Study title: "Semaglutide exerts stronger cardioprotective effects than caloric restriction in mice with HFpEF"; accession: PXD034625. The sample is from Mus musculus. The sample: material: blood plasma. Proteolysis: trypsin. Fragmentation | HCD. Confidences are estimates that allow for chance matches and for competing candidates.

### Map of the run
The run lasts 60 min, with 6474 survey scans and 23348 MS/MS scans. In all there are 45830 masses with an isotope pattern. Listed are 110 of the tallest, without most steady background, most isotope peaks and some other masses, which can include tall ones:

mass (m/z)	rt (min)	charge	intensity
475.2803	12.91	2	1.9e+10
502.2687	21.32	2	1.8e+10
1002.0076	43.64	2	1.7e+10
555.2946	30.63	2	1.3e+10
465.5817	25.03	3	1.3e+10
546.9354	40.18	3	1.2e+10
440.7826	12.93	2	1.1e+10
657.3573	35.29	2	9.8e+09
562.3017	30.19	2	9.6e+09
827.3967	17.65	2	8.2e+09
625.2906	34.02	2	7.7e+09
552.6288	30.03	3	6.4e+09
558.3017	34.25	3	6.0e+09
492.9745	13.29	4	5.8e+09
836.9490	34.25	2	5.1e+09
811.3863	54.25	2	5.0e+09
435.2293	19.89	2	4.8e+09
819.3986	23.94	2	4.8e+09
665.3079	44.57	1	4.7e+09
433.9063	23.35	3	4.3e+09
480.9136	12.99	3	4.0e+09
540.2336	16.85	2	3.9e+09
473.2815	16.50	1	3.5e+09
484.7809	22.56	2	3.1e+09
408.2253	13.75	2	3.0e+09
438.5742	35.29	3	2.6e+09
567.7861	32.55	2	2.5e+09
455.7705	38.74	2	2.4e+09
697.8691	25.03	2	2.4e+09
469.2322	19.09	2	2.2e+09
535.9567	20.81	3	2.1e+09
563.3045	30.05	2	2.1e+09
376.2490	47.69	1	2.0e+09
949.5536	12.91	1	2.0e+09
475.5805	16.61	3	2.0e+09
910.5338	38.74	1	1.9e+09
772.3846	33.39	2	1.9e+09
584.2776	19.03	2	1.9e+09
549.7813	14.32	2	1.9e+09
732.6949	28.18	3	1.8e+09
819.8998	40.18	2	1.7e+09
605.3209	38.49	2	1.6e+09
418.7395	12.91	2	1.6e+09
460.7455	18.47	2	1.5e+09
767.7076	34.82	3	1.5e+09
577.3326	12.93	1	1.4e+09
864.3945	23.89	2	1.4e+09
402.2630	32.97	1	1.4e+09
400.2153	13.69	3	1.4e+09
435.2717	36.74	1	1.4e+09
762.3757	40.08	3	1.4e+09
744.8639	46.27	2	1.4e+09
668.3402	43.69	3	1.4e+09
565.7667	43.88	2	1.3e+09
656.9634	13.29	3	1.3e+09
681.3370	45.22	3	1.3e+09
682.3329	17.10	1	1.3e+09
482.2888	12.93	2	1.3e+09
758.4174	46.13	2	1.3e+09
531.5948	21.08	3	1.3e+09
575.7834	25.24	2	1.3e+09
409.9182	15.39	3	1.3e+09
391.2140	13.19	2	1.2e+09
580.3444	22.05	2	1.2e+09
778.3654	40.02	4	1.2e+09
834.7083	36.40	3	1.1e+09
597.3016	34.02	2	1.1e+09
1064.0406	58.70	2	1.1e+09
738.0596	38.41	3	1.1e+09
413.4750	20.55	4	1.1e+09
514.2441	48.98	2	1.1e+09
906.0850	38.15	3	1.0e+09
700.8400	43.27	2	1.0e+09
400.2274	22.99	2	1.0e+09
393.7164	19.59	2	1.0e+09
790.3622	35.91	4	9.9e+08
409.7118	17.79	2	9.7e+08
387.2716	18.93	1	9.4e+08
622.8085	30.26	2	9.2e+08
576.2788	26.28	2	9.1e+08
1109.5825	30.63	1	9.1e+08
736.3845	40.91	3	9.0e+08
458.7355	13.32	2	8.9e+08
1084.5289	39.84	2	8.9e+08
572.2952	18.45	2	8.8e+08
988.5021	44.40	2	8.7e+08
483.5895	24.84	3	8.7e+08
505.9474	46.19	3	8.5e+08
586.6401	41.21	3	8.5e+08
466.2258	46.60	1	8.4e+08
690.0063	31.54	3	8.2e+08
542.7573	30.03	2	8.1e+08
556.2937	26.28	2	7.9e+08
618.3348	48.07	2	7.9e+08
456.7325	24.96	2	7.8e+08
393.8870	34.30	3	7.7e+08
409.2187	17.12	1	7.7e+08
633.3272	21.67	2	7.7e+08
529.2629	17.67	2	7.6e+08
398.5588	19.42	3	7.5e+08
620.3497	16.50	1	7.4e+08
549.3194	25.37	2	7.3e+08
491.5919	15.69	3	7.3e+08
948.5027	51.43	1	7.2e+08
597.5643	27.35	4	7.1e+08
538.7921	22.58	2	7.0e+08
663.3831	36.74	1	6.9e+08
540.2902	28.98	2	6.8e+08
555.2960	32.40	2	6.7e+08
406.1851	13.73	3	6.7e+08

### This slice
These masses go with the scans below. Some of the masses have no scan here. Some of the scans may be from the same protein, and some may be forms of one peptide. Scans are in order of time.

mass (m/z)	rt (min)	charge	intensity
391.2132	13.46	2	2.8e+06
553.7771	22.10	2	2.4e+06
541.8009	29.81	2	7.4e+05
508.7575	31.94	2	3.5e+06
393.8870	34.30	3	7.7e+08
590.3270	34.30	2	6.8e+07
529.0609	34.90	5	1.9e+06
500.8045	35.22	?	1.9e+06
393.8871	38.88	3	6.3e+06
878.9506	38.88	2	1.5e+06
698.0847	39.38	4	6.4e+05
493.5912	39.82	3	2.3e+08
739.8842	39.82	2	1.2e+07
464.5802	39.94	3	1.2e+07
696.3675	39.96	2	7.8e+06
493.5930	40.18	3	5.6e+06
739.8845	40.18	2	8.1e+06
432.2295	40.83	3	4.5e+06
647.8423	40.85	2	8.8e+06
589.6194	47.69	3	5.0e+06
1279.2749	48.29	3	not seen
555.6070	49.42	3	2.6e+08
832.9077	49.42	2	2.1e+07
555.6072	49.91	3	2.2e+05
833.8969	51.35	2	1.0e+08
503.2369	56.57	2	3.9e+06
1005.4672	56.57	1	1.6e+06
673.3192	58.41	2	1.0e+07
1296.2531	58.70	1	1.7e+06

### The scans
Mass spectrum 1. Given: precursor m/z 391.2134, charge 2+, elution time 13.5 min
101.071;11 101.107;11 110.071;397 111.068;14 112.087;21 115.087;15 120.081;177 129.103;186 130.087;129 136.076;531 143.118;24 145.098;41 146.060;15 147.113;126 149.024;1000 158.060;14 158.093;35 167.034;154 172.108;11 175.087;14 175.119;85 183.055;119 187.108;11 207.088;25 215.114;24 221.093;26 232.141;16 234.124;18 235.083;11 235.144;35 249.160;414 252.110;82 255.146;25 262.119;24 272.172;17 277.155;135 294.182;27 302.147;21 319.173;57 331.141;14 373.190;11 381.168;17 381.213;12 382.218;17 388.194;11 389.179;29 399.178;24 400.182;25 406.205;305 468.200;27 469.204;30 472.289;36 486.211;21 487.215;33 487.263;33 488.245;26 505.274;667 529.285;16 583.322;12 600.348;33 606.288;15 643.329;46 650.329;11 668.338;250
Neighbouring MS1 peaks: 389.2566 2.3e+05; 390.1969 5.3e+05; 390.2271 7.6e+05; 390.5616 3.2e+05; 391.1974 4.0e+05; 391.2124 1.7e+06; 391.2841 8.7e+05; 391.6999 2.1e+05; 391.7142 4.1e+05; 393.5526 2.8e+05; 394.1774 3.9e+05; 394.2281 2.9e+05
Ion assignments:
175.119  y(1)
232.141  y(2)
319.173  y(3)
406.205  y(4)
505.274  y(5)
668.338  y(6)
277.155  b(2)
158.093  y(1)-NH3
215.114  y(2)-NH3
302.147  y(3)-NH3
388.194  y(4)-H2O
389.179  y(4)-NH3
487.263  y(5)-H2O
488.245  y(5)-NH3
650.329  y(6)-H2O
249.160  a(2)
187.108  VS internal
112.087  immonium R-NH3
136.076  immonium Y
Best hit: LYVSSGR
Confidence: 99%
From: Hemopexin (Hpx, Q91X72)

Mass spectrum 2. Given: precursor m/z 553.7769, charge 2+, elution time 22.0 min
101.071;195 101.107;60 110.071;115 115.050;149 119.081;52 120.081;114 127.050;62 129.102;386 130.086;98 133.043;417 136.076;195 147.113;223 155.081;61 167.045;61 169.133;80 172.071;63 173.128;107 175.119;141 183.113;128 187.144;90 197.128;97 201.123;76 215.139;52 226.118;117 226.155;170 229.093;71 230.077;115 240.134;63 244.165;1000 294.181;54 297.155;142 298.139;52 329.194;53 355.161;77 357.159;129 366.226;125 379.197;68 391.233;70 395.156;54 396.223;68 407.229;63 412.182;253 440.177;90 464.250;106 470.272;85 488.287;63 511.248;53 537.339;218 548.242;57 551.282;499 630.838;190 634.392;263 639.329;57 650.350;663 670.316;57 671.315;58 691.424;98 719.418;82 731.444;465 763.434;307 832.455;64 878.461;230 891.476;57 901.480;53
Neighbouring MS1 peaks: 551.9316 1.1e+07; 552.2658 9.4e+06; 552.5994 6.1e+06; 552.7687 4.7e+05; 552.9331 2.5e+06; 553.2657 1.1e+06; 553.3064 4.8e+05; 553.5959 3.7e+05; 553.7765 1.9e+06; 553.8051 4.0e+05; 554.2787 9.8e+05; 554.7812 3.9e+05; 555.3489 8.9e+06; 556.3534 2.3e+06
Ion assignments:
147.113  y(1)
244.165  y(2)
407.229  y(3)
464.250  y(4)
551.282  y(5)
650.350  y(6)
763.434  y(7)
878.461  y(8)
115.050  b(2)
229.093  b(3)
129.102  y(1)-H2O
130.086  y(1)-NH3
226.155  y(2)-H2O
440.177  b(5)-NH3
101.107  immonium K
136.076  immonium Y
Best hit: GGNN[Deamidated]LVSGYPK
Confidence: 85%
Competing matches: GGN[Deamidated]NLVSGYPK - 15%
From: Hemopexin (Hpx, Q91X72)

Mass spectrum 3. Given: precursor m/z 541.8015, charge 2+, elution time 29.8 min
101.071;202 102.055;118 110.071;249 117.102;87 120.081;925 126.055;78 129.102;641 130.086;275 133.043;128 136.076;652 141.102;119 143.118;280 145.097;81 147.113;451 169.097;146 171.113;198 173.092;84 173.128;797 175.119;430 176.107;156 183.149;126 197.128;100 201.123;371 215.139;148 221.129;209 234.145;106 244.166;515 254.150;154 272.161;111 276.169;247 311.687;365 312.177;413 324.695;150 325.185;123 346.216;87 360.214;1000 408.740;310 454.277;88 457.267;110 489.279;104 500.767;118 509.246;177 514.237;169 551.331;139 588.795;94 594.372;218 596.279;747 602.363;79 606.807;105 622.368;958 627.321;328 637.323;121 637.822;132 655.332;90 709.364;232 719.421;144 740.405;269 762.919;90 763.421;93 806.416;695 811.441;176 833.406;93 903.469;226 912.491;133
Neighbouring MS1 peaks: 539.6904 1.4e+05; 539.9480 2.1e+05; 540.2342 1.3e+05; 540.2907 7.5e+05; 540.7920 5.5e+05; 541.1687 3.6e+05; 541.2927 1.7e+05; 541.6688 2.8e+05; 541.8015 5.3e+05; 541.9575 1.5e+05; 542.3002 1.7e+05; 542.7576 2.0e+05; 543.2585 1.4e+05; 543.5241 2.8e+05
Ion assignments:
175.119  y(1)
312.177  y(2)
514.237  y(4)
627.321  y(5)
740.405  y(6)
811.441  y(7)
912.491  y(8)
171.113  b(2)
272.161  b(3)
254.150  b(3)-H2O
325.185  b(4)-H2O
143.118  a(2)
244.166  a(3)
110.071  immonium H
Best hit: GLTALLSDHR
Confidence: 99%
From: Hemopexin (Hpx, Q91X72)

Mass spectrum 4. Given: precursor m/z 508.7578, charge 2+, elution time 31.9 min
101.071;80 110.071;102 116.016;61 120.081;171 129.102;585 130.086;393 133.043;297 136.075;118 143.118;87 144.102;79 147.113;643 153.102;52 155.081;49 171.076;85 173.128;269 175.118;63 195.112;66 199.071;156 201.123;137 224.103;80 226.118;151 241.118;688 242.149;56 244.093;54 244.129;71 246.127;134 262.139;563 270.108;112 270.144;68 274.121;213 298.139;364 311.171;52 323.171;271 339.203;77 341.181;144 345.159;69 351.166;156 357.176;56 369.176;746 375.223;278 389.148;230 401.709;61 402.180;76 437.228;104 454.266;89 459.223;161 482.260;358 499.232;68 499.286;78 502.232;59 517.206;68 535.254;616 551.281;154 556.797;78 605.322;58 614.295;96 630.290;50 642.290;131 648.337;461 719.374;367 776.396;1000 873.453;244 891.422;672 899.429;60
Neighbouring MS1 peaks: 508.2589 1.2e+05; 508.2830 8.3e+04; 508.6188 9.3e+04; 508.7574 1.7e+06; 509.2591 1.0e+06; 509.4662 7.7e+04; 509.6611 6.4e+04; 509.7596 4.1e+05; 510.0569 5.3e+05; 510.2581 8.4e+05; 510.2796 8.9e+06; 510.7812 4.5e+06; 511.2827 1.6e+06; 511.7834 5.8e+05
Ion assignments:
147.113  y(1)
262.139  y(2)
375.223  y(3)
535.254  y(4)
648.337  y(5)
719.374  y(6)
776.396  y(7)
891.422  y(8)
241.118  b(2)
298.139  b(3)
369.176  b(4)
482.260  b(5)
642.290  b(6)
129.102  y(1)-H2O
130.086  y(1)-NH3
244.129  y(2)-H2O
351.166  b(4)-H2O
270.144  a(3)
341.181  a(4)
454.266  a(5)
614.295  a(6)
242.149  GAL internal
244.093  DGA internal
246.127  LC[Carbamidomethyl]-CO internal
274.121  LC[Carbamidomethyl] internal
345.159  ALC[Carbamidomethyl] internal
357.176  DGAL internal
389.148  C[Carbamidomethyl]LD internal
402.180  GALC[Carbamidomethyl] internal
502.232  LC[Carbamidomethyl]LD internal
133.043  immonium C(cam)
Best hit: [Delta:H(2)C(2)]-VDGALC[Carbamidomethyl]LDK
Confidence: 90%
From: Hemopexin (Hpx, Q91X72)

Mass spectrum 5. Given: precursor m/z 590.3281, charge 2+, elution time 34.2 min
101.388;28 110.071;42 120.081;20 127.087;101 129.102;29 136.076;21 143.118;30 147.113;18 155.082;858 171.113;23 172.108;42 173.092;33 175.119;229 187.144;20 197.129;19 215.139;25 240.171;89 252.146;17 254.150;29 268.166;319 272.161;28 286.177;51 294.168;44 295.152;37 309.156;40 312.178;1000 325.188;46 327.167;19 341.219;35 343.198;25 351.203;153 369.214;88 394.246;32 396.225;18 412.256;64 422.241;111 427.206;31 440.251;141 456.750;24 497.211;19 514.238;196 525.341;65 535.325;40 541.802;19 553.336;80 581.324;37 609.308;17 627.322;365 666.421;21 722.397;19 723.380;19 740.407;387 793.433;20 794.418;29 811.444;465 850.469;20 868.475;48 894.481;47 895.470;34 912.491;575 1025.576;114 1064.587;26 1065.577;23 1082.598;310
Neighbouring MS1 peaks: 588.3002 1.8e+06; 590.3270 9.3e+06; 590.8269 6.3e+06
Against scan 3, this peptide measures about 97.05 Da heavier. Recurring here: that scan's y(1), y(2), y(4), y(5), y(6), y(7) and y(8). Shifted by that mass: scan 3's b(2) to 268.166 (b(3) here), b(3) to 369.214 (b(4) here).
Ion assignments:
175.119  y(1)
312.178  y(2)
427.206  y(3)
514.238  y(4)
627.322  y(5)
740.407  y(6)
811.444  y(7)
912.491  y(8)
456.750  y(8)++
1025.576  y(9)
1082.598  y(10)
541.802  y(10)++
155.082  b(2)
268.166  b(3)
369.214  b(4)
440.251  b(5)
553.336  b(6)
666.421  b(7)
868.475  b(9)
294.168  y(2)-H2O
295.152  y(2)-NH3
497.211  y(4)-NH3
609.308  y(5)-H2O
722.397  y(6)-H2O
723.380  y(6)-NH3
793.433  y(7)-H2O
794.418  y(7)-NH3
894.481  y(8)-H2O
895.470  y(8)-NH3
1064.587  y(10)-H2O
1065.577  y(10)-NH3
351.203  b(4)-H2O
422.241  b(5)-H2O
535.325  b(6)-H2O
850.469  b(9)-H2O
127.087  a(2)
240.171  a(3)
341.219  a(4)
412.256  a(5)
525.341  a(6)
581.324  parent-H2O++
143.118  GL-CO internal
171.113  GL internal
173.092  TA internal
187.144  LT-CO internal
197.129  LT-H2O internal
215.139  LT internal
254.150  GLT-H2O internal
272.161  GLT internal
286.177  LTA internal
343.198  GLTA internal
110.071  immonium H
Best hit: PGLTALLSDHR
Confidence: 99%
From: Hemopexin (Hpx, Q91X72)

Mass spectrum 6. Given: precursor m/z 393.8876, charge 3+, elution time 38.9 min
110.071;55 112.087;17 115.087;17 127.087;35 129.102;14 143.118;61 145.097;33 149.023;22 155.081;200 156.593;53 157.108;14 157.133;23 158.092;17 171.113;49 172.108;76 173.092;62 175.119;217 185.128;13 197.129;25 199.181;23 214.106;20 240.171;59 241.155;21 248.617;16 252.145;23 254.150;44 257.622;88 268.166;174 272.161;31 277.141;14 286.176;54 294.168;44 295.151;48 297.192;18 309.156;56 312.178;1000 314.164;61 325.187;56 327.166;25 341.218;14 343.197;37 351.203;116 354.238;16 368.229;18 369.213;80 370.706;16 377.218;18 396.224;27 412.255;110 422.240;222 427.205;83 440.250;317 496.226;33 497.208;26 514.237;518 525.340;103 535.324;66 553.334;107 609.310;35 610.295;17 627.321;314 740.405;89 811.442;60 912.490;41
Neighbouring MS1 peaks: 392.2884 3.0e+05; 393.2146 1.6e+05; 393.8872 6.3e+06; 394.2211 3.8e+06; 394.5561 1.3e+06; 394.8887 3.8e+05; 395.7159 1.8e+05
Same neutral mass as scan 5, in a different charge state, but 5 min later. Recurring here: that scan's y(1), y(2), y(3), y(4), y(5), y(6), y(7) and y(8).
Ion assignments:
175.119  y(1)
312.178  y(2)
156.593  y(2)++
427.205  y(3)
214.106  y(3)++
514.237  y(4)
257.622  y(4)++
627.321  y(5)
314.164  y(5)++
740.405  y(6)
370.706  y(6)++
811.442  y(7)
912.490  y(8)
155.081  b(2)
268.166  b(3)
369.213  b(4)
440.250  b(5)
553.334  b(6)
157.108  y(1)-H2O
158.092  y(1)-NH3
294.168  y(2)-H2O
295.151  y(2)-NH3
496.226  y(4)-H2O
497.208  y(4)-NH3
248.617  y(4)-H2O++
609.310  y(5)-H2O
610.295  y(5)-NH3
351.203  b(4)-H2O
422.240  b(5)-H2O
535.324  b(6)-H2O
127.087  a(2)
240.171  a(3)
341.218  a(4)
412.255  a(5)
525.340  a(6)
143.118  GL-CO internal
145.097  TA-CO internal
157.133  AL-CO internal
171.113  GL internal
173.092  TA internal
185.128  AL internal
254.150  GLT-H2O internal
272.161  GLT internal
286.176  LTA internal
343.197  GLTA internal
110.071  immonium H
112.087  immonium R-NH3
Best hit: PGLTALLSDHR
Confidence: 99%
From: Hemopexin (Hpx, Q91X72)

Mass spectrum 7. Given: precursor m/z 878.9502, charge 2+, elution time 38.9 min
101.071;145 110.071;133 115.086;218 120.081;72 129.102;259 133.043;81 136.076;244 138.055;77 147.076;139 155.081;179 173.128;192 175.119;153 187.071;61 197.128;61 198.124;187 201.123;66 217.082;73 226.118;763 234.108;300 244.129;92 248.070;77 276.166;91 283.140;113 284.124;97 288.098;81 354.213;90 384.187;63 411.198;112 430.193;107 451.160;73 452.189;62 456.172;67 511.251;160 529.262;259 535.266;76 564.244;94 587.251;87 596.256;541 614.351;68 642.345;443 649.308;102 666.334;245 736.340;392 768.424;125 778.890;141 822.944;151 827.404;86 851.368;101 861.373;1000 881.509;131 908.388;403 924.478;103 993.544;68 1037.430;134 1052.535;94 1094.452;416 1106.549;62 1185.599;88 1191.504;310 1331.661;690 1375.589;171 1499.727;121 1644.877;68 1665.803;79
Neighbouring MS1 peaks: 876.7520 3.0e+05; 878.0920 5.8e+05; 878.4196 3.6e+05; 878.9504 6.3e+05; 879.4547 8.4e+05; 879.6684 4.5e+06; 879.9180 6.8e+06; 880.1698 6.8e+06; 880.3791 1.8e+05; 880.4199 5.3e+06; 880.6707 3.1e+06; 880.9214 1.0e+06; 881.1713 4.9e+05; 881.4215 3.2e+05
Ion assignments:
147.076  y(1)
234.108  y(2)
451.160  y(4)
564.244  y(5)
1106.549  y(10)
1331.661  y(12)
666.334  y(12)++
778.890  y(14)++
201.123  b(2)
993.544  b(9)
217.082  y(2)-NH3
861.373  y(8)-H2O
173.128  a(2)
354.213  PQK internal
101.071  immonium Q
133.043  immonium C(cam)
Best hit: SLPQPQKVN[Deamidated]SILGC[Carbamidomethyl]SQ
Confidence: 95%
From: Hemopexin (Hpx, Q91X72)

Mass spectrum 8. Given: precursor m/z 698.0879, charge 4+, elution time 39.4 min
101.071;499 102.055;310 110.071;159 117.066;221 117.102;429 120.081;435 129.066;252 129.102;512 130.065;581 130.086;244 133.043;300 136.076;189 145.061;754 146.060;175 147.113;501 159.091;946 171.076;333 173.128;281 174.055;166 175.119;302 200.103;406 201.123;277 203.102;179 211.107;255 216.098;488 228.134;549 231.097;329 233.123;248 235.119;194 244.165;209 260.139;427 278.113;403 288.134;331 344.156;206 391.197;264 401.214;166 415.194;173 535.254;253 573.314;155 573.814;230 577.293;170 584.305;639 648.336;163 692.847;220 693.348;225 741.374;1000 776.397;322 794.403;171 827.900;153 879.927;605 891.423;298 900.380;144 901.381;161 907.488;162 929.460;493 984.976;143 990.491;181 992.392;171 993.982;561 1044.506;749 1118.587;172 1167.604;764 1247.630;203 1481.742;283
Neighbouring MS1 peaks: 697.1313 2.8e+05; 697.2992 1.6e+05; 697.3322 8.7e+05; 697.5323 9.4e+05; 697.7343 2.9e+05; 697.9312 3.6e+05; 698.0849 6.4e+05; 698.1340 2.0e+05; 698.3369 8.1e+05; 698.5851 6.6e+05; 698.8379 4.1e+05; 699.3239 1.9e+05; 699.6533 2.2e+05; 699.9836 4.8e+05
Relative to scan 4, this peptide measures about 1772.82 Da heavier. The peaks in common include scan 4's y(1), y(4), y(5), y(7) and y(8).
Ion assignments:
147.113  y(1)
535.254  y(4)
648.336  y(5)
776.397  y(7)
891.423  y(8)
990.491  y(9)
1118.587  y(10)
1247.630  y(11)
692.847  y(12)++
1481.742  y(13)
741.374  y(13)++
879.927  y(15)++
929.460  y(16)++
993.982  y(17)++
1044.506  y(18)++
145.061  b(2)
216.098  b(3)
344.156  b(4)
415.194  b(5)
129.102  y(1)-H2O
130.086  y(1)-NH3
827.900  y(14)-NH3++
984.976  y(17)-H2O++
117.066  a(2)
129.066  GA internal
200.103  AQ internal
203.102  TE-CO internal
231.097  TE internal
235.119  PH internal
260.139  TW-CO internal
278.113  SW[Trp->Kynurenin] internal
288.134  TW internal
101.071  immonium Q
102.055  immonium E
110.071  immonium H
133.043  immonium C(cam)
159.091  immonium W
693.348  y(12)++ isotope
Best hit: SGAQATWTEVSW[Trp->Kynurenin]PHEKVDGALC[Carbamidomethyl]LDK
Confidence: 90%
From: Hemopexin (Hpx, Q91X72)

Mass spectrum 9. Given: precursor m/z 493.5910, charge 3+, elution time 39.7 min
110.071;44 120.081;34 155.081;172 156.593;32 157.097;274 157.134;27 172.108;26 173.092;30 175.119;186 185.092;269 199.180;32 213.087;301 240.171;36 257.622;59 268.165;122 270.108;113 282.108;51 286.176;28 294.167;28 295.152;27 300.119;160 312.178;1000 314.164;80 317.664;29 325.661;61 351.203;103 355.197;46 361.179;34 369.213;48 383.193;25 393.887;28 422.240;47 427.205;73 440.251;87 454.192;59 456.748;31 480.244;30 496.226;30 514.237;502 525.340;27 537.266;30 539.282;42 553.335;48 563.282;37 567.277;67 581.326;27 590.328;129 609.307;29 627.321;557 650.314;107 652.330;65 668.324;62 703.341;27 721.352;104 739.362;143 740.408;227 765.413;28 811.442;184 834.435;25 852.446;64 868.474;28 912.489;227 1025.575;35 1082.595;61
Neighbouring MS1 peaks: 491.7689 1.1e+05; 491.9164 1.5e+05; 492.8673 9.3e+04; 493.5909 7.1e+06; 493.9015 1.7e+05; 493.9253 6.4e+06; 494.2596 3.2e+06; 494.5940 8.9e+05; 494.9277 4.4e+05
Relative to scan 5, this peptide measures about 299.11 Da heavier. The peaks in common include scan 5's y(4), y(5), y(6), y(7), y(8), y(8)++, y(9) and y(10). Moved by the same mass: scan 5's b(2) to 454.192 (b(5) here), b(3) to 567.277 (b(6) here), b(4) to 668.324 (b(7) here), b(5) to 739.362 (b(8) here), b(6) to 852.446 (b(9) here).
Ion assignments:
175.119  y(1)
312.178  y(2)
156.593  y(2)++
427.205  y(3)
514.237  y(4)
257.622  y(4)++
627.321  y(5)
314.164  y(5)++
740.408  y(6)
811.442  y(7)
912.489  y(8)
456.748  y(8)++
1025.575  y(9)
1082.595  y(10)
590.328  y(11)++
393.887  y(11)+++
185.092  b(2)
300.119  b(3)
454.192  b(5)
567.277  b(6)
668.324  b(7)
739.362  b(8)
852.446  b(9)
294.167  y(2)-H2O
295.152  y(2)-NH3
496.226  y(4)-H2O
609.307  y(5)-H2O
581.326  y(11)-H2O++
282.108  b(3)-H2O
650.314  b(7)-H2O
721.352  b(8)-H2O
834.435  b(9)-H2O
157.097  a(2)
539.282  a(6)
155.081  PG internal
173.092  TA internal
213.087  PD internal
268.165  PGL internal
270.108  DPG internal
286.176  LTA internal
369.213  PGLT internal
383.193  DPGL internal
440.251  PGLTA internal
480.244  PDPGL internal
553.335  PGLTAL internal
110.071  immonium H
Best hit: SPDPGLTALLSDHR
Confidence: 95%
From: Hemopexin (Hpx, Q91X72)

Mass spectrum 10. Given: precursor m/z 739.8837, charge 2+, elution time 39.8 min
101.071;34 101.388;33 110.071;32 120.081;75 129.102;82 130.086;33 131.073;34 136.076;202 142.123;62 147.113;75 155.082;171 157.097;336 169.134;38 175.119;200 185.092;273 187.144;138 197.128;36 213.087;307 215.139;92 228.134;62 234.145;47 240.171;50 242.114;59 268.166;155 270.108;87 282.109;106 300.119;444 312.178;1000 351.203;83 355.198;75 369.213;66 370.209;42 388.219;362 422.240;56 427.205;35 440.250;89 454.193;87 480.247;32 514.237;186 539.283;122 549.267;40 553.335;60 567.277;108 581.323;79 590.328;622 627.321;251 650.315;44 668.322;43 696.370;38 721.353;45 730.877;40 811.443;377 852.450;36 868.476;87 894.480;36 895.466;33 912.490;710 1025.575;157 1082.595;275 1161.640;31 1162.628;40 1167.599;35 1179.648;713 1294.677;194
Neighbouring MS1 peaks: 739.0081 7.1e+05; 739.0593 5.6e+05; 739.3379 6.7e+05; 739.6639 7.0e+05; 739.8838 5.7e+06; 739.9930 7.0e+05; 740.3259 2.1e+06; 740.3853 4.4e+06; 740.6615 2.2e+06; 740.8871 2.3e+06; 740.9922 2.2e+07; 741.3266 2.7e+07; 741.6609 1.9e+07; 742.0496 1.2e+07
Same neutral mass as scan 9, at another charge and at about the same time. Recurring here: that scan's y(3), y(4), y(5), y(7), y(8), y(9), y(10) and y(11)++.
Ion assignments:
175.119  y(1)
312.178  y(2)
427.205  y(3)
514.237  y(4)
627.321  y(5)
811.443  y(7)
912.490  y(8)
1025.575  y(9)
1082.595  y(10)
1179.648  y(11)
590.328  y(11)++
1294.677  y(12)
696.370  y(13)++
185.092  b(2)
300.119  b(3)
454.193  b(5)
567.277  b(6)
668.322  b(7)
852.450  b(9)
1167.599  b(12)
894.480  y(8)-H2O
895.466  y(8)-NH3
1161.640  y(11)-H2O
1162.628  y(11)-NH3
581.323  y(11)-H2O++
282.109  b(3)-H2O
549.267  b(6)-H2O
650.315  b(7)-H2O
721.353  b(8)-H2O
157.097  a(2)
539.283  a(6)
730.877  parent-H2O++
155.082  PG internal
187.144  LT-CO internal
197.128  LT-H2O internal
213.087  PD internal
215.139  LT internal
268.166  PGL internal
270.108  DPG internal
369.213  PGLT internal
440.250  PGLTA internal
480.247  PDPGL internal
553.335  PGLTAL internal
110.071  immonium H
Best hit: SPDPGLTALLSDHR
Confidence: 99%
From: Hemopexin (Hpx, Q91X72)

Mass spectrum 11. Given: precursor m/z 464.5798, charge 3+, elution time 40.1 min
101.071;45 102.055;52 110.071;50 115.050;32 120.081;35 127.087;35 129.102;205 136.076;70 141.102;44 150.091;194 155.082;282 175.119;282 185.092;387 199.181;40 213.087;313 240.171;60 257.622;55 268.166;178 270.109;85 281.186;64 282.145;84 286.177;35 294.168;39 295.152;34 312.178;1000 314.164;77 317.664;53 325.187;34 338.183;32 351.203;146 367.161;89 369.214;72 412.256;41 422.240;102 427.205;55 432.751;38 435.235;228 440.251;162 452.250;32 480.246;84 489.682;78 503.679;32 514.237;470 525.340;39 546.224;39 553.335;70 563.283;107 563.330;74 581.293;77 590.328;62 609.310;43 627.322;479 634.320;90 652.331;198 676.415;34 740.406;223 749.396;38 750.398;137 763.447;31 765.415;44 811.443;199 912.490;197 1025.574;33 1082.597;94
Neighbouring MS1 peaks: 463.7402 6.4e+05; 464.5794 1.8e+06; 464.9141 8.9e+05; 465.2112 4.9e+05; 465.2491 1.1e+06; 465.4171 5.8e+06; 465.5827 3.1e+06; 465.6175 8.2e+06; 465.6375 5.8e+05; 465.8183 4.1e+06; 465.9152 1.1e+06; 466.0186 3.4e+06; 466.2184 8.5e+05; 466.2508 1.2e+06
Compared with scan 9, this peptide measures about 87.03 Da lighter. Shared peaks include scan 9's y(5), y(5)++, y(6), y(7), y(8), y(9), y(10) and y(11)++. Shifted by that mass: scan 9's b(3) to 213.087 (b(2) here), b(5) to 367.161 (b(4) here), b(6) to 480.246 (b(5) here), b(7) to 581.293 (b(6) here), b(8) to 652.331 (b(7) here).
Ion assignments:
175.119  y(1)
312.178  y(2)
427.205  y(3)
514.237  y(4)
257.622  y(4)++
627.322  y(5)
314.164  y(5)++
740.406  y(6)
811.443  y(7)
912.490  y(8)
1025.574  y(9)
1082.597  y(10)
590.328  y(11)++
213.087  b(2)
367.161  b(4)
480.246  b(5)
581.293  b(6)
652.331  b(7)
765.415  b(8)
609.310  b(12)++
294.168  y(2)-H2O
295.152  y(2)-NH3
563.283  b(6)-H2O
634.320  b(7)-H2O
185.092  a(2)
282.145  a(3)
452.250  a(5)
127.087  PG-CO internal
155.082  PG internal
268.166  PGL internal
270.109  DPG internal
286.177  LTA internal
369.214  PGLT internal
440.251  PGLTA internal
553.335  PGLTAL internal
110.071  immonium H
Best hit: PDPGLTALLSDHR
Confidence: 99%
From: Hemopexin (Hpx, Q91X72)

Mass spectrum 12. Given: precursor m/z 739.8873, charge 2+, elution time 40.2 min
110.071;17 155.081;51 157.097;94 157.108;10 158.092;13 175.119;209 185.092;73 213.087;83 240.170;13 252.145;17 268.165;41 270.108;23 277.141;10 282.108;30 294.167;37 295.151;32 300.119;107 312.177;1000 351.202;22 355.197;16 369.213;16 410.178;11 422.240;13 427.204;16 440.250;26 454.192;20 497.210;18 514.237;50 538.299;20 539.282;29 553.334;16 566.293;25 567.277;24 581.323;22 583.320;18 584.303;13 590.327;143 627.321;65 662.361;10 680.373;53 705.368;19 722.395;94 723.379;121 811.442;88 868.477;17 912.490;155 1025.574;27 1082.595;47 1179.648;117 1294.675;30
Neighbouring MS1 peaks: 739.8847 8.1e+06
Same precursor as scan 10 and at about the same time. Recurring here: scan 10's y(5), y(7), y(8), y(9), y(10), y(11), y(11)++ and y(12).
Ion assignments:
175.119  y(1)
312.177  y(2)
427.204  y(3)
514.237  y(4)
627.321  y(5)
811.442  y(7)
912.490  y(8)
1025.574  y(9)
1082.595  y(10)
1179.648  y(11)
590.327  y(11)++
1294.675  y(12)
185.092  b(2)
300.119  b(3)
454.192  b(5)
567.277  b(6)
157.108  y(1)-H2O
158.092  y(1)-NH3
294.167  y(2)-H2O
295.151  y(2)-NH3
410.178  y(3)-NH3
497.210  y(4)-NH3
722.395  y(6)-H2O
723.379  y(6)-NH3
581.323  y(11)-H2O++
282.108  b(3)-H2O
157.097  a(2)
539.282  a(6)
155.081  PG internal
213.087  PD internal
268.165  PGL internal
270.108  DPG internal
369.213  PGLT internal
440.250  PGLTA internal
553.334  PGLTAL internal
110.071  immonium H
Best hit: SPDPGLTALLSDHR
Confidence: 99%
From: Hemopexin (Hpx, Q91X72)

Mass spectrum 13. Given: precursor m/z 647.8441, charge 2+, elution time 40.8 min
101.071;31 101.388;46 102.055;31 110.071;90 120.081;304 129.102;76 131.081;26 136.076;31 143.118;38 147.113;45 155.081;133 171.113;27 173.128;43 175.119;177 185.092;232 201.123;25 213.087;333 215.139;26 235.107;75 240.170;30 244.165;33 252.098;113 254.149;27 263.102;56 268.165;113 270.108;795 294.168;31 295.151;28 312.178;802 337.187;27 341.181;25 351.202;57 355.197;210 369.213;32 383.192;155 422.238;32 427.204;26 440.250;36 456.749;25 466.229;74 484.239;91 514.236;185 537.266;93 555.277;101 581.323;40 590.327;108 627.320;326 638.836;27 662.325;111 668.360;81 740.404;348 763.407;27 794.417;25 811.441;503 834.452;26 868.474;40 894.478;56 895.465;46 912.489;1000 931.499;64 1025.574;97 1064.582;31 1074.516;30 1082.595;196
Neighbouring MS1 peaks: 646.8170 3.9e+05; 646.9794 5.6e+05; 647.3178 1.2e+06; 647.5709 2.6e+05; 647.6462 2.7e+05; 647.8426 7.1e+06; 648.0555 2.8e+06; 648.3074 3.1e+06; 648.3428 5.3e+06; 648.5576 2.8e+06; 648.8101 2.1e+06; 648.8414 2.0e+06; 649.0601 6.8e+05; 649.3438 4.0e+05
Relative to scan 11, this peptide measures about 97.04 Da lighter. Recurring here: that scan's y(4), y(5), y(6), y(7), y(8), y(9), y(10) and y(11)++. Shifted by that mass: scan 11's b(5) to 383.192 (b(4) here), b(6) to 484.239 (b(5) here), b(7) to 555.277 (b(6) here), b(8) to 668.360 (b(7) here).
Ion assignments:
175.119  y(1)
312.178  y(2)
427.204  y(3)
514.236  y(4)
627.320  y(5)
740.404  y(6)
811.441  y(7)
912.489  y(8)
456.749  y(8)++
1025.574  y(9)
1082.595  y(10)
590.327  y(11)++
213.087  b(2)
270.108  b(3)
383.192  b(4)
484.239  b(5)
555.277  b(6)
668.360  b(7)
868.474  b(9)
294.168  y(2)-H2O
295.151  y(2)-NH3
794.417  y(7)-NH3
894.478  y(8)-H2O
895.465  y(8)-NH3
1064.582  y(10)-H2O
581.323  y(11)-H2O++
252.098  b(3)-H2O
466.229  b(5)-H2O
537.266  b(6)-H2O
185.092  a(2)
355.197  a(4)
638.836  parent-H2O++
143.118  GL-CO internal
155.081  PG internal
171.113  GL internal
173.128  LS-CO internal
201.123  LS internal
215.139  LT internal
268.165  PGL internal
369.213  PGLT internal
440.250  PGLTA internal
110.071  immonium H
Best hit: DPGLTALLSDHR
Confidence: 99%
From: Hemopexin (Hpx, Q91X72)

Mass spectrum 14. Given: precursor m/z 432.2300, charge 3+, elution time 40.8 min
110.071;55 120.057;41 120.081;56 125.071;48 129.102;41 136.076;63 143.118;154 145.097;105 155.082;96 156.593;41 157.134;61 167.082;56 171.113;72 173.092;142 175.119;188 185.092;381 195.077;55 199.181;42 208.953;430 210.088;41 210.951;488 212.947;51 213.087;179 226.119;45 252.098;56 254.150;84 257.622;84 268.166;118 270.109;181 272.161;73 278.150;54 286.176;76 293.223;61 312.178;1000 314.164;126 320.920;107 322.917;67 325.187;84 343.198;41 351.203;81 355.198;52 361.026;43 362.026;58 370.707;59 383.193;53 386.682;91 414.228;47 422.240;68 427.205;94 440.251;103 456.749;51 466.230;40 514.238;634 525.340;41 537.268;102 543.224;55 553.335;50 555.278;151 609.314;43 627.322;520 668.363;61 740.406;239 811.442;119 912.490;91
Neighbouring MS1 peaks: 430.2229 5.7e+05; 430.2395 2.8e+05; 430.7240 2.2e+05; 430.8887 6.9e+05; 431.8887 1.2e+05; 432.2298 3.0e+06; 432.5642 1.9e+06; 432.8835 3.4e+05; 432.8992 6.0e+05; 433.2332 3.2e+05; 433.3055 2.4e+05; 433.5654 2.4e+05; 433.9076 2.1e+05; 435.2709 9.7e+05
The same neutral mass as scan 13, at another charge and at about the same time. Shared peaks include that scan's y(2), y(3), y(4), y(5), y(6), y(7), y(8) and y(8)++.
Ion assignments:
175.119  y(1)
312.178  y(2)
156.593  y(2)++
427.205  y(3)
514.238  y(4)
257.622  y(4)++
627.322  y(5)
314.164  y(5)++
740.406  y(6)
370.707  y(6)++
811.442  y(7)
912.490  y(8)
456.749  y(8)++
213.087  b(2)
270.109  b(3)
383.193  b(4)
555.278  b(6)
668.363  b(7)
609.314  y(5)-H2O
195.077  b(2)-H2O
252.098  b(3)-H2O
466.230  b(5)-H2O
537.268  b(6)-H2O
185.092  a(2)
355.198  a(4)
143.118  GL-CO internal
145.097  TA-CO internal
155.082  PG internal
171.113  GL internal
173.092  TA internal
254.150  GLT-H2O internal
268.166  PGL internal
272.161  GLT internal
286.176  LTA internal
343.198  GLTA internal
440.251  PGLTA internal
553.335  PGLTAL internal
110.071  immonium H
Best hit: DPGLTALLSDHR
Confidence: 99%
From: Hemopexin (Hpx, Q91X72)

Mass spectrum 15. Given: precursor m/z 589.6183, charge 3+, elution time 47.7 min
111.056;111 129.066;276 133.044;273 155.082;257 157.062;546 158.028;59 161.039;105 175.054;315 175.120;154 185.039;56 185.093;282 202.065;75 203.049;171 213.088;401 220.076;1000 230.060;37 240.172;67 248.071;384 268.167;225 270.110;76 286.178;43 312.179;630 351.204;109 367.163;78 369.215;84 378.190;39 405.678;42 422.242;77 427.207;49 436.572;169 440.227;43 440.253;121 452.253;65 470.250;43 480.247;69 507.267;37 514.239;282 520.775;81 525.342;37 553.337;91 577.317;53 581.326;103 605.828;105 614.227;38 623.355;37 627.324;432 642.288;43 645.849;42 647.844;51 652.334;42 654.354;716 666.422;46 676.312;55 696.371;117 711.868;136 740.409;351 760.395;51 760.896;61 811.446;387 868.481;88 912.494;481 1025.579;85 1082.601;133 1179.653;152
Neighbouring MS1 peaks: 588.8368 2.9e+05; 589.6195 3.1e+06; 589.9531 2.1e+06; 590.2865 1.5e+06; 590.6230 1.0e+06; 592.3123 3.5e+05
Ion assignments:
642.288  y(6)
378.190  y(7)++
470.250  y(9)++
520.775  y(10)++
577.317  y(11)++
605.828  y(12)++
654.354  y(13)++
711.868  y(14)++
760.395  y(15)++
507.267  y(15)+++
248.071  b(2)
614.227  b(6)
129.066  y(2)-H2O
645.849  y(13)-NH3++
230.060  b(2)-H2O
133.044  a(1)
220.076  a(2)
268.167  PGL internal
270.110  DPG internal
286.178  LTA internal
760.896  y(15)++ isotope
Best hit: C[Carbamidomethyl]SPDPGLTALLSDHRGA
Confidence: 90%
From: Hemopexin (Hpx, Q91X72)

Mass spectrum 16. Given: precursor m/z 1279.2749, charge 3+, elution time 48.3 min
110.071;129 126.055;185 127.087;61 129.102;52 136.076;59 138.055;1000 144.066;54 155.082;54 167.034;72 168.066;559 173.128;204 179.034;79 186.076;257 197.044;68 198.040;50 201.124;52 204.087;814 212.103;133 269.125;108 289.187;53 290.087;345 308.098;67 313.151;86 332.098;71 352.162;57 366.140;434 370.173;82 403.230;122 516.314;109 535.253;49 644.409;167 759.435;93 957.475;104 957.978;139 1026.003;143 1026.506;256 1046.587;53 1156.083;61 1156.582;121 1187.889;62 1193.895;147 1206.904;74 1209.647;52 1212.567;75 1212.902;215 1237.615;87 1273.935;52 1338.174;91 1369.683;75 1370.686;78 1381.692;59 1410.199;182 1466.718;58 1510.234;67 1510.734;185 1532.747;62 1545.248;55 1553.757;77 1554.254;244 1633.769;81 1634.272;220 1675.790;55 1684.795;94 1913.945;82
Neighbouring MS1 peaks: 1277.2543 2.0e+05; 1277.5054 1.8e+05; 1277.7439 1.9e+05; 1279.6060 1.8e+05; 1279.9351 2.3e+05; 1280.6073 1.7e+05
Ion assignments:
289.187  y(3)
403.230  y(4)
516.314  y(5)
644.409  y(6)
759.435  y(7)
1046.587  y(10)
1209.647  y(11)
1369.683  y(12)
1532.747  y(13)
1913.945  y(17)
957.475  y(17)++
1026.003  y(18)++
1156.083  y(20)++
1237.615  y(21)++
1466.718  y(26)++
1510.234  y(27)++
1553.757  y(28)++
1633.769  y(29)++
1212.567  y(33)+++
201.124  b(2)
129.102  y(1)-H2O
1545.248  y(28)-NH3++
1675.790  y(30)-NH3++
173.128  a(2)
269.125  GPN internal
313.151  PNT internal
370.173  GPNT internal
110.071  immonium H
136.076  immonium Y
957.978  y(17)++ isotope
1026.506  y(18)++ isotope
1156.582  y(20)++ isotope
1212.902  y(33)+++ isotope
1370.686  y(12) isotope
1510.734  y(27)++ isotope
1554.254  y(28)++ isotope
1634.272  y(29)++ isotope
Best hit: SLGPNTC[Carbamidomethyl]SSNGSSLYFIHGPNLYC[Carbamidomethyl]YSSIDKLNAAK
Confidence: 99%
From: Hemopexin (Hpx, Q91X72)

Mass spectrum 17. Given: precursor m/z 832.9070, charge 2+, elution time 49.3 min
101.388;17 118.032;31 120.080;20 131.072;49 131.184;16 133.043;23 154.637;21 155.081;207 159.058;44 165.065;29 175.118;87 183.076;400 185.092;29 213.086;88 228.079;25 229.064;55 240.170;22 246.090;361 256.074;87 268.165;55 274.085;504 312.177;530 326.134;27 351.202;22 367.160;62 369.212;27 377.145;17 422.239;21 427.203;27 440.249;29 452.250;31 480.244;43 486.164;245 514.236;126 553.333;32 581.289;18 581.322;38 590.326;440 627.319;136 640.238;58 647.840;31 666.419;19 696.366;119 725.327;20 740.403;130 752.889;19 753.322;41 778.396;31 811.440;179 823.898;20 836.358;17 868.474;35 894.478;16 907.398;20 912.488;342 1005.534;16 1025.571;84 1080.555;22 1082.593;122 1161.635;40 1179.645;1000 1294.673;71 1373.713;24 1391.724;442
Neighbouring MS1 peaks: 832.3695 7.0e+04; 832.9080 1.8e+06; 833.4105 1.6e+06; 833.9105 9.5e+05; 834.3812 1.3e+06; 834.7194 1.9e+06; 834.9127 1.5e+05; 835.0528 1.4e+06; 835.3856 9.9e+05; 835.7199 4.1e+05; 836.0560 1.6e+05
Relative to scan 12, the neutral mass is about 186.04 Da heavier. Shared peaks include that scan's y(5), y(7), y(8), y(9), y(10), y(11), y(11)++ and y(12). Shifted by that mass: that scan's b(3) to 486.164 (b(4) here), b(5) to 640.238 (b(6) here), b(6) to 753.322 (b(7) here).
Ion assignments:
175.118  y(1)
312.177  y(2)
427.203  y(3)
514.236  y(4)
627.319  y(5)
740.403  y(6)
811.440  y(7)
912.488  y(8)
1025.571  y(9)
1082.593  y(10)
1179.645  y(11)
590.326  y(11)++
1294.673  y(12)
647.840  y(12)++
1391.724  y(13)
696.366  y(13)++
274.085  b(2)
486.164  b(4)
640.238  b(6)
753.322  b(7)
894.478  y(8)-H2O
1161.635  y(11)-H2O
581.322  y(11)-H2O++
1373.713  y(13)-H2O
256.074  b(2)-H2O
836.358  b(8)-H2O
907.398  b(9)-H2O
159.058  a(1)
246.090  a(2)
725.327  a(7)
823.898  parent-H2O++
155.081  PG internal
185.092  SP internal
213.086  PD internal
268.165  PGL internal
367.160  PDPG internal
369.212  PGLT internal
440.249  PGLTA internal
480.244  PDPGL internal
553.333  PGLTAL internal
581.289  PDPGLT internal
133.043  immonium C(cam)
Best hit: [Delta:H(2)C(2)]-C[Carbamidomethyl]SPDPGLTALLSDHR
Confidence: 65%
Competing matches: anything else - 35%
From: Hemopexin (Hpx, Q91X72), if the peptide is right

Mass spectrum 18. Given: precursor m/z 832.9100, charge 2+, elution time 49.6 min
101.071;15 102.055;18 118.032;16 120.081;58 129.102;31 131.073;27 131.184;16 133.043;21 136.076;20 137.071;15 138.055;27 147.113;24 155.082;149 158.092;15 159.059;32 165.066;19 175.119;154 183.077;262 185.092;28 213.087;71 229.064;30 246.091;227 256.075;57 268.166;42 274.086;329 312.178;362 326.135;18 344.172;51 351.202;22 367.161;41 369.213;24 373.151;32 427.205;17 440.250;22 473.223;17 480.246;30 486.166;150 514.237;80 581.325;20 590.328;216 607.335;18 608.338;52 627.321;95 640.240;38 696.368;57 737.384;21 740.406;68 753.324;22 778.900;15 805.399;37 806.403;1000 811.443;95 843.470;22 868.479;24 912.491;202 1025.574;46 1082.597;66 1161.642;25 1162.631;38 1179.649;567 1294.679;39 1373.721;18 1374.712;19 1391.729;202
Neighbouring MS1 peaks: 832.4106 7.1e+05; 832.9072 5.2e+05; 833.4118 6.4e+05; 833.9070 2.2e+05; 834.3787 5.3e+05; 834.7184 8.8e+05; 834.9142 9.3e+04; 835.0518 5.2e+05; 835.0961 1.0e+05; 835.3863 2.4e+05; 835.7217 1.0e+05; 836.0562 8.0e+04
Relative to scan 12, the neutral mass is about 186.05 Da heavier. Recurring here: that scan's y(5), y(7), y(8), y(9), y(10), y(11), y(11)++ and y(12). Shifted by that mass: that scan's b(3) to 486.166 (b(4) here), b(5) to 640.240 (b(6) here), b(6) to 753.324 (b(7) here).
Ion assignments:
175.119  y(1)
312.178  y(2)
427.205  y(3)
514.237  y(4)
627.321  y(5)
740.406  y(6)
811.443  y(7)
912.491  y(8)
1025.574  y(9)
1082.597  y(10)
1179.649  y(11)
590.328  y(11)++
1294.679  y(12)
1391.729  y(13)
696.368  y(13)++
274.086  b(2)
486.166  b(4)
640.240  b(6)
753.324  b(7)
158.092  y(1)-NH3
1161.642  y(11)-H2O
1162.631  y(11)-NH3
581.325  y(11)-H2O++
1373.721  y(13)-H2O
1374.712  y(13)-NH3
256.075  b(2)-H2O
159.059  a(1)
246.091  a(2)
155.082  PG internal
185.092  SP internal
213.087  PD internal
268.166  PGL internal
367.161  PDPG internal
369.213  PGLT internal
440.250  PGLTA internal
480.246  PDPGL internal
133.043  immonium C(cam)
Best hit: [Delta:H(2)C(2)]-C[Carbamidomethyl]SPDPGLTALLSDHR
Confidence: 90%
From: Hemopexin (Hpx, Q91X72)

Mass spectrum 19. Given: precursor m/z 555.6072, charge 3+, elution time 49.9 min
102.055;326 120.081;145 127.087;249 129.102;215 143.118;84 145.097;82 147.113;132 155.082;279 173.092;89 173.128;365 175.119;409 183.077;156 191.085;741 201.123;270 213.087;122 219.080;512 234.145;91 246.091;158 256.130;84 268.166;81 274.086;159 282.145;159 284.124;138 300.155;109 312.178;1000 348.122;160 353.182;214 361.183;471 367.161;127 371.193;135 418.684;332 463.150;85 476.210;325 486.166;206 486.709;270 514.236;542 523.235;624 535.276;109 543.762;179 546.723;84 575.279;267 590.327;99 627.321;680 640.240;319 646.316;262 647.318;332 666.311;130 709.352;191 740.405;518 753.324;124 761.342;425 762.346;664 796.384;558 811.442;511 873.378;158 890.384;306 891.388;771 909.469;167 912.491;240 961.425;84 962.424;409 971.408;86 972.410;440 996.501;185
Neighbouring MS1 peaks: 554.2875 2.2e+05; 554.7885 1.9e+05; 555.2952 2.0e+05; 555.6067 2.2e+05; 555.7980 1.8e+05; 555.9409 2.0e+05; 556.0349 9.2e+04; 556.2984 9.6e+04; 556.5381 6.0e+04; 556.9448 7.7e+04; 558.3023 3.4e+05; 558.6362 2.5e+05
Same neutral mass as scan 18, at another charge and at about the same time. Recurring here: scan 18's y(1), y(2), y(4), y(5), y(6), y(7), y(8) and y(11)++.
Ion assignments:
175.119  y(1)
312.178  y(2)
514.236  y(4)
627.321  y(5)
740.405  y(6)
811.442  y(7)
912.491  y(8)
590.327  y(11)++
274.086  b(2)
486.166  b(4)
640.240  b(6)
753.324  b(7)
246.091  a(2)
268.166  PGL internal
367.161  PDPG internal
Best hit: [Delta:H(2)C(2)]-C[Carbamidomethyl]SPDPGLTALLSDHR
Confidence: 85%
Competing matches: anything else - 15%
From: Hemopexin (Hpx, Q91X72)

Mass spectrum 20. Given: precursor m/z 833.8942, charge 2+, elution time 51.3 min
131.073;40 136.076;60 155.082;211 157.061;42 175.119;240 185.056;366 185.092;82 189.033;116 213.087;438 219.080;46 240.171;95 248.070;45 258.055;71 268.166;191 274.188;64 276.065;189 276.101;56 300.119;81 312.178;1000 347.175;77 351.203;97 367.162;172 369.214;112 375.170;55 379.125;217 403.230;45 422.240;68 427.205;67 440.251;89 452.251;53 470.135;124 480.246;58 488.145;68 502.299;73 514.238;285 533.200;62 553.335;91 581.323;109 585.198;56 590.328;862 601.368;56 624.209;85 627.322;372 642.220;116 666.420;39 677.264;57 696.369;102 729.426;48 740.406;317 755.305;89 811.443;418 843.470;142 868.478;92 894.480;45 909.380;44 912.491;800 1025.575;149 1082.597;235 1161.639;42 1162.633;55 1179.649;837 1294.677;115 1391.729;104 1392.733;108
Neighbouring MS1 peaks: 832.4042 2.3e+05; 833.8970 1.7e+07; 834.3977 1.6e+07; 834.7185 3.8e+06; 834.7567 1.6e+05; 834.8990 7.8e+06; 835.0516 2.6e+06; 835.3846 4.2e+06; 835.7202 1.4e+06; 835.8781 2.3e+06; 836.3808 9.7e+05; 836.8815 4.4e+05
Against scan 18, this peptide measures about 1.97 Da heavier. Recurring here: that scan's y(8), y(9), y(10), y(11), y(11)++, y(12), y(13) and y(13)++. Moved by the same mass: scan 18's b(4) to 488.145, b(6) to 642.220, b(7) to 755.305.
Ion assignments:
175.119  y(1)
312.178  y(2)
427.205  y(3)
514.238  y(4)
627.322  y(5)
740.406  y(6)
811.443  y(7)
912.491  y(8)
1025.575  y(9)
1082.597  y(10)
1179.649  y(11)
590.328  y(11)++
1294.677  y(12)
1391.729  y(13)
696.369  y(13)++
189.033  b(1)
276.065  b(2)
488.145  b(4)
585.198  b(5)
642.220  b(6)
755.305  b(7)
894.480  y(8)-H2O
1161.639  y(11)-H2O
1162.633  y(11)-NH3
581.323  y(11)-H2O++
258.055  b(2)-H2O
470.135  b(4)-H2O
624.209  b(6)-H2O
909.380  b(9)-H2O
248.070  a(2)
155.082  PG internal
185.092  SP internal
213.087  PD internal
268.166  PGL internal
300.119  SPD internal
367.162  PDPG internal
369.214  PGLT internal
440.251  PGLTA internal
480.246  PDPGL internal
553.335  PGLTAL internal
1392.733  y(13) isotope
Best hit: [Formyl]-C[Carbamidomethyl]SPDPGLTALLSDHR
Confidence: 85%
Competing matches: C[Carbamidomethyl]S[Formyl]PDPGLTALLSDHR - 5%
From: Hemopexin (Hpx, Q91X72)

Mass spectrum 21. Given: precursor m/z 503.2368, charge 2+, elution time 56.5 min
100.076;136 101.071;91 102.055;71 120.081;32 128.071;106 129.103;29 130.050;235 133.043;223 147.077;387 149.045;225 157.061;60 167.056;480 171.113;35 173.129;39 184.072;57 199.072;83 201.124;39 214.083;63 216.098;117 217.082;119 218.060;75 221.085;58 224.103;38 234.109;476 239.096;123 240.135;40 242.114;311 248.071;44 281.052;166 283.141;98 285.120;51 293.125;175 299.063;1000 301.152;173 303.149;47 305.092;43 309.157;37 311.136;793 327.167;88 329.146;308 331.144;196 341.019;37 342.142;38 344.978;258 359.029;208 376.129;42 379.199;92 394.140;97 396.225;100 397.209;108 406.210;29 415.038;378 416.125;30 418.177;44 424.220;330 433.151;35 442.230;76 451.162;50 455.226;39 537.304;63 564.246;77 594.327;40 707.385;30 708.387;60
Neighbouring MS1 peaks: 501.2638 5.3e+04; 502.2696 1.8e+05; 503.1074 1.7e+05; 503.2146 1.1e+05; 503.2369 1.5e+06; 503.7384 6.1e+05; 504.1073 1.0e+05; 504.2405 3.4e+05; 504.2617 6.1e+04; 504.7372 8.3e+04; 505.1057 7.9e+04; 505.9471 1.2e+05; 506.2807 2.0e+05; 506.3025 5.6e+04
Against scan 7, the neutral mass is about 751.43 Da lighter. The peaks in common include scan 7's y(1), y(2), y(4) and y(5). Shifted by that mass: scan 7's b(9) to 242.114 (b(2) here).
Ion assignments:
147.077  y(1)
234.109  y(2)
394.140  y(3)
451.162  y(4)
564.246  y(5)
128.071  b(1)
242.114  b(2)
329.146  b(3)
442.230  b(4)
130.050  y(1)-NH3
216.098  y(2)-H2O
217.082  y(2)-NH3
376.129  y(3)-H2O
433.151  y(4)-H2O
224.103  b(2)-H2O
311.136  b(3)-H2O
424.220  b(4)-H2O
537.304  b(5)-H2O
594.327  b(6)-H2O
100.076  a(1)
301.152  a(3)
171.113  LG internal
173.129  SI-CO internal
201.124  SI internal
218.060  GC[Carbamidomethyl] internal
248.071  C[Carbamidomethyl]S internal
305.092  GC[Carbamidomethyl]S internal
331.144  LGC[Carbamidomethyl] internal
418.177  LGC[Carbamidomethyl]S internal
101.071  immonium Q
133.043  immonium C(cam)
Best hit: [Formyl]-VNSILGC[Carbamidomethyl]SQ
Confidence: 85%
Competing matches: anything else - 15%
From: Hemopexin (Hpx, Q91X72)

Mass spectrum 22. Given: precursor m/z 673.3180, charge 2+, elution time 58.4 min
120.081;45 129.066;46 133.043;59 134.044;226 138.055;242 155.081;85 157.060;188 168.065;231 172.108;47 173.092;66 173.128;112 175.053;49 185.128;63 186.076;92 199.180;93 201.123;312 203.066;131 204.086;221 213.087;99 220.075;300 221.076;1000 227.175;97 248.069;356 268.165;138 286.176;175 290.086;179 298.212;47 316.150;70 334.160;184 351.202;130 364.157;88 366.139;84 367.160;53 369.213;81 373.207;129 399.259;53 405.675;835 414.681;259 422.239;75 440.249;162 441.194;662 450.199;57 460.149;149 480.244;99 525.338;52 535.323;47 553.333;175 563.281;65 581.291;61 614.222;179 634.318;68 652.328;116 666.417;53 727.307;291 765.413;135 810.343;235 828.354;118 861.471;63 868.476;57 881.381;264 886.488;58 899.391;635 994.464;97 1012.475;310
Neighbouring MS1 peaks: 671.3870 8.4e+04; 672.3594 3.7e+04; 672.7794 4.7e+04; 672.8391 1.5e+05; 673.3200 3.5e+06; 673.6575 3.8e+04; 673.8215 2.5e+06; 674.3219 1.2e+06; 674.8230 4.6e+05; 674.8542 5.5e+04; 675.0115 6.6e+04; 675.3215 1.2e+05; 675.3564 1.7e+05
Against scan 15, this peptide measures about 421.21 Da lighter. The peaks in common include that scan's b(2) and b(6). Shifted by that mass: scan 15's y(6) to 221.076 (y(2) here).
Ion assignments:
134.044  y(1)
221.076  y(2)
334.160  y(3)
886.488  y(9)
248.069  b(2)
460.149  b(4)
614.222  b(6)
727.307  b(7)
828.354  b(8)
899.391  b(9)
1012.475  b(10)
203.066  y(2)-H2O
316.150  y(3)-H2O
868.476  y(9)-H2O
810.343  b(8)-H2O
881.381  b(9)-H2O
994.464  b(10)-H2O
133.043  a(1)
220.075  a(2)
155.081  PG internal
173.092  TA internal
173.128  LS-CO internal
185.128  AL internal
199.180  LL-CO internal
201.123  LS internal
213.087  PD internal
227.175  LL internal
268.165  PGL internal
286.176  LTA internal
298.212  ALL internal
367.160  PDPG internal
369.213  PGLT internal
399.259  LTAL internal
440.249  PGLTA internal
480.244  PDPGL internal
553.333  PGLTAL internal
581.291  PDPGLT internal
Best hit: C[Carbamidomethyl]SPDPGLTALLSD
Confidence: 99%
From: Hemopexin (Hpx, Q91X72)

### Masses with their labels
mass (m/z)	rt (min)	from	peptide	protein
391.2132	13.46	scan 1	LYVSSGR	Hpx
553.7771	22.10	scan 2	GGNN[Deamidated]LVSGYPK (site uncertain)	Hpx
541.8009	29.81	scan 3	GLTALLSDHR	Hpx
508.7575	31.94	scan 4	[Delta:H(2)C(2)]-VDGALC[Carbamidomethyl]LDK	Hpx
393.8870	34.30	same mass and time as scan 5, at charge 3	PGLTALLSDHR	Hpx
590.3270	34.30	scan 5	PGLTALLSDHR	Hpx
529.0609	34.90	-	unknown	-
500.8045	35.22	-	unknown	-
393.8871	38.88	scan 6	PGLTALLSDHR	Hpx
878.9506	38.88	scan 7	SLPQPQKVN[Deamidated]SILGC[Carbamidomethyl]SQ	Hpx
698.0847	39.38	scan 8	SGAQATWTEVSW[Trp->Kynurenin]PHEKVDGALC[Carbamidomethyl]LDK	Hpx
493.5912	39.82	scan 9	SPDPGLTALLSDHR	Hpx
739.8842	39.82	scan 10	SPDPGLTALLSDHR	Hpx
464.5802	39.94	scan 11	PDPGLTALLSDHR	Hpx
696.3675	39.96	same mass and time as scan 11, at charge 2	PDPGLTALLSDHR	Hpx
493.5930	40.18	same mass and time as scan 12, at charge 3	SPDPGLTALLSDHR	Hpx
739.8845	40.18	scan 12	SPDPGLTALLSDHR	Hpx
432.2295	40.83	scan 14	DPGLTALLSDHR	Hpx
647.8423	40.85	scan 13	DPGLTALLSDHR	Hpx
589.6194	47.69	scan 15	C[Carbamidomethyl]SPDPGLTALLSDHRGA	Hpx
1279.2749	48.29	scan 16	SLGPNTC[Carbamidomethyl]SSNGSSLYFIHGPNLYC[Carbamidomethyl]YSSIDKLNAAK	Hpx
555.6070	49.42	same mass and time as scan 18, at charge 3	[Delta:H(2)C(2)]-C[Carbamidomethyl]SPDPGLTALLSDHR	Hpx
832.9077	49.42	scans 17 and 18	[Delta:H(2)C(2)]-C[Carbamidomethyl]SPDPGLTALLSDHR	Hpx
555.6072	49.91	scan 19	[Delta:H(2)C(2)]-C[Carbamidomethyl]SPDPGLTALLSDHR	Hpx
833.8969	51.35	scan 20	[Formyl]-C[Carbamidomethyl]SPDPGLTALLSDHR (site uncertain)	Hpx
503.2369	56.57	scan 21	[Formyl]-VNSILGC[Carbamidomethyl]SQ	Hpx
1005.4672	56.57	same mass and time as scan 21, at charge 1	[Formyl]-VNSILGC[Carbamidomethyl]SQ	Hpx
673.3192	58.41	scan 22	C[Carbamidomethyl]SPDPGLTALLSD	Hpx
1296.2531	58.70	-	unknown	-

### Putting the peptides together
- Scans 1, 2, 3, 4, 5, 6, 7, 8, 9, 10, 11, 12, 13, 14, 15, 16, 18, 19, 20, 21 and 22: 15 peptides of Hemopexin (Hpx, Q91X72). These scans cover residues 255-271, 331-341, 370-376 and 385-460 of its 460 residues. Scan 17 may belong here too.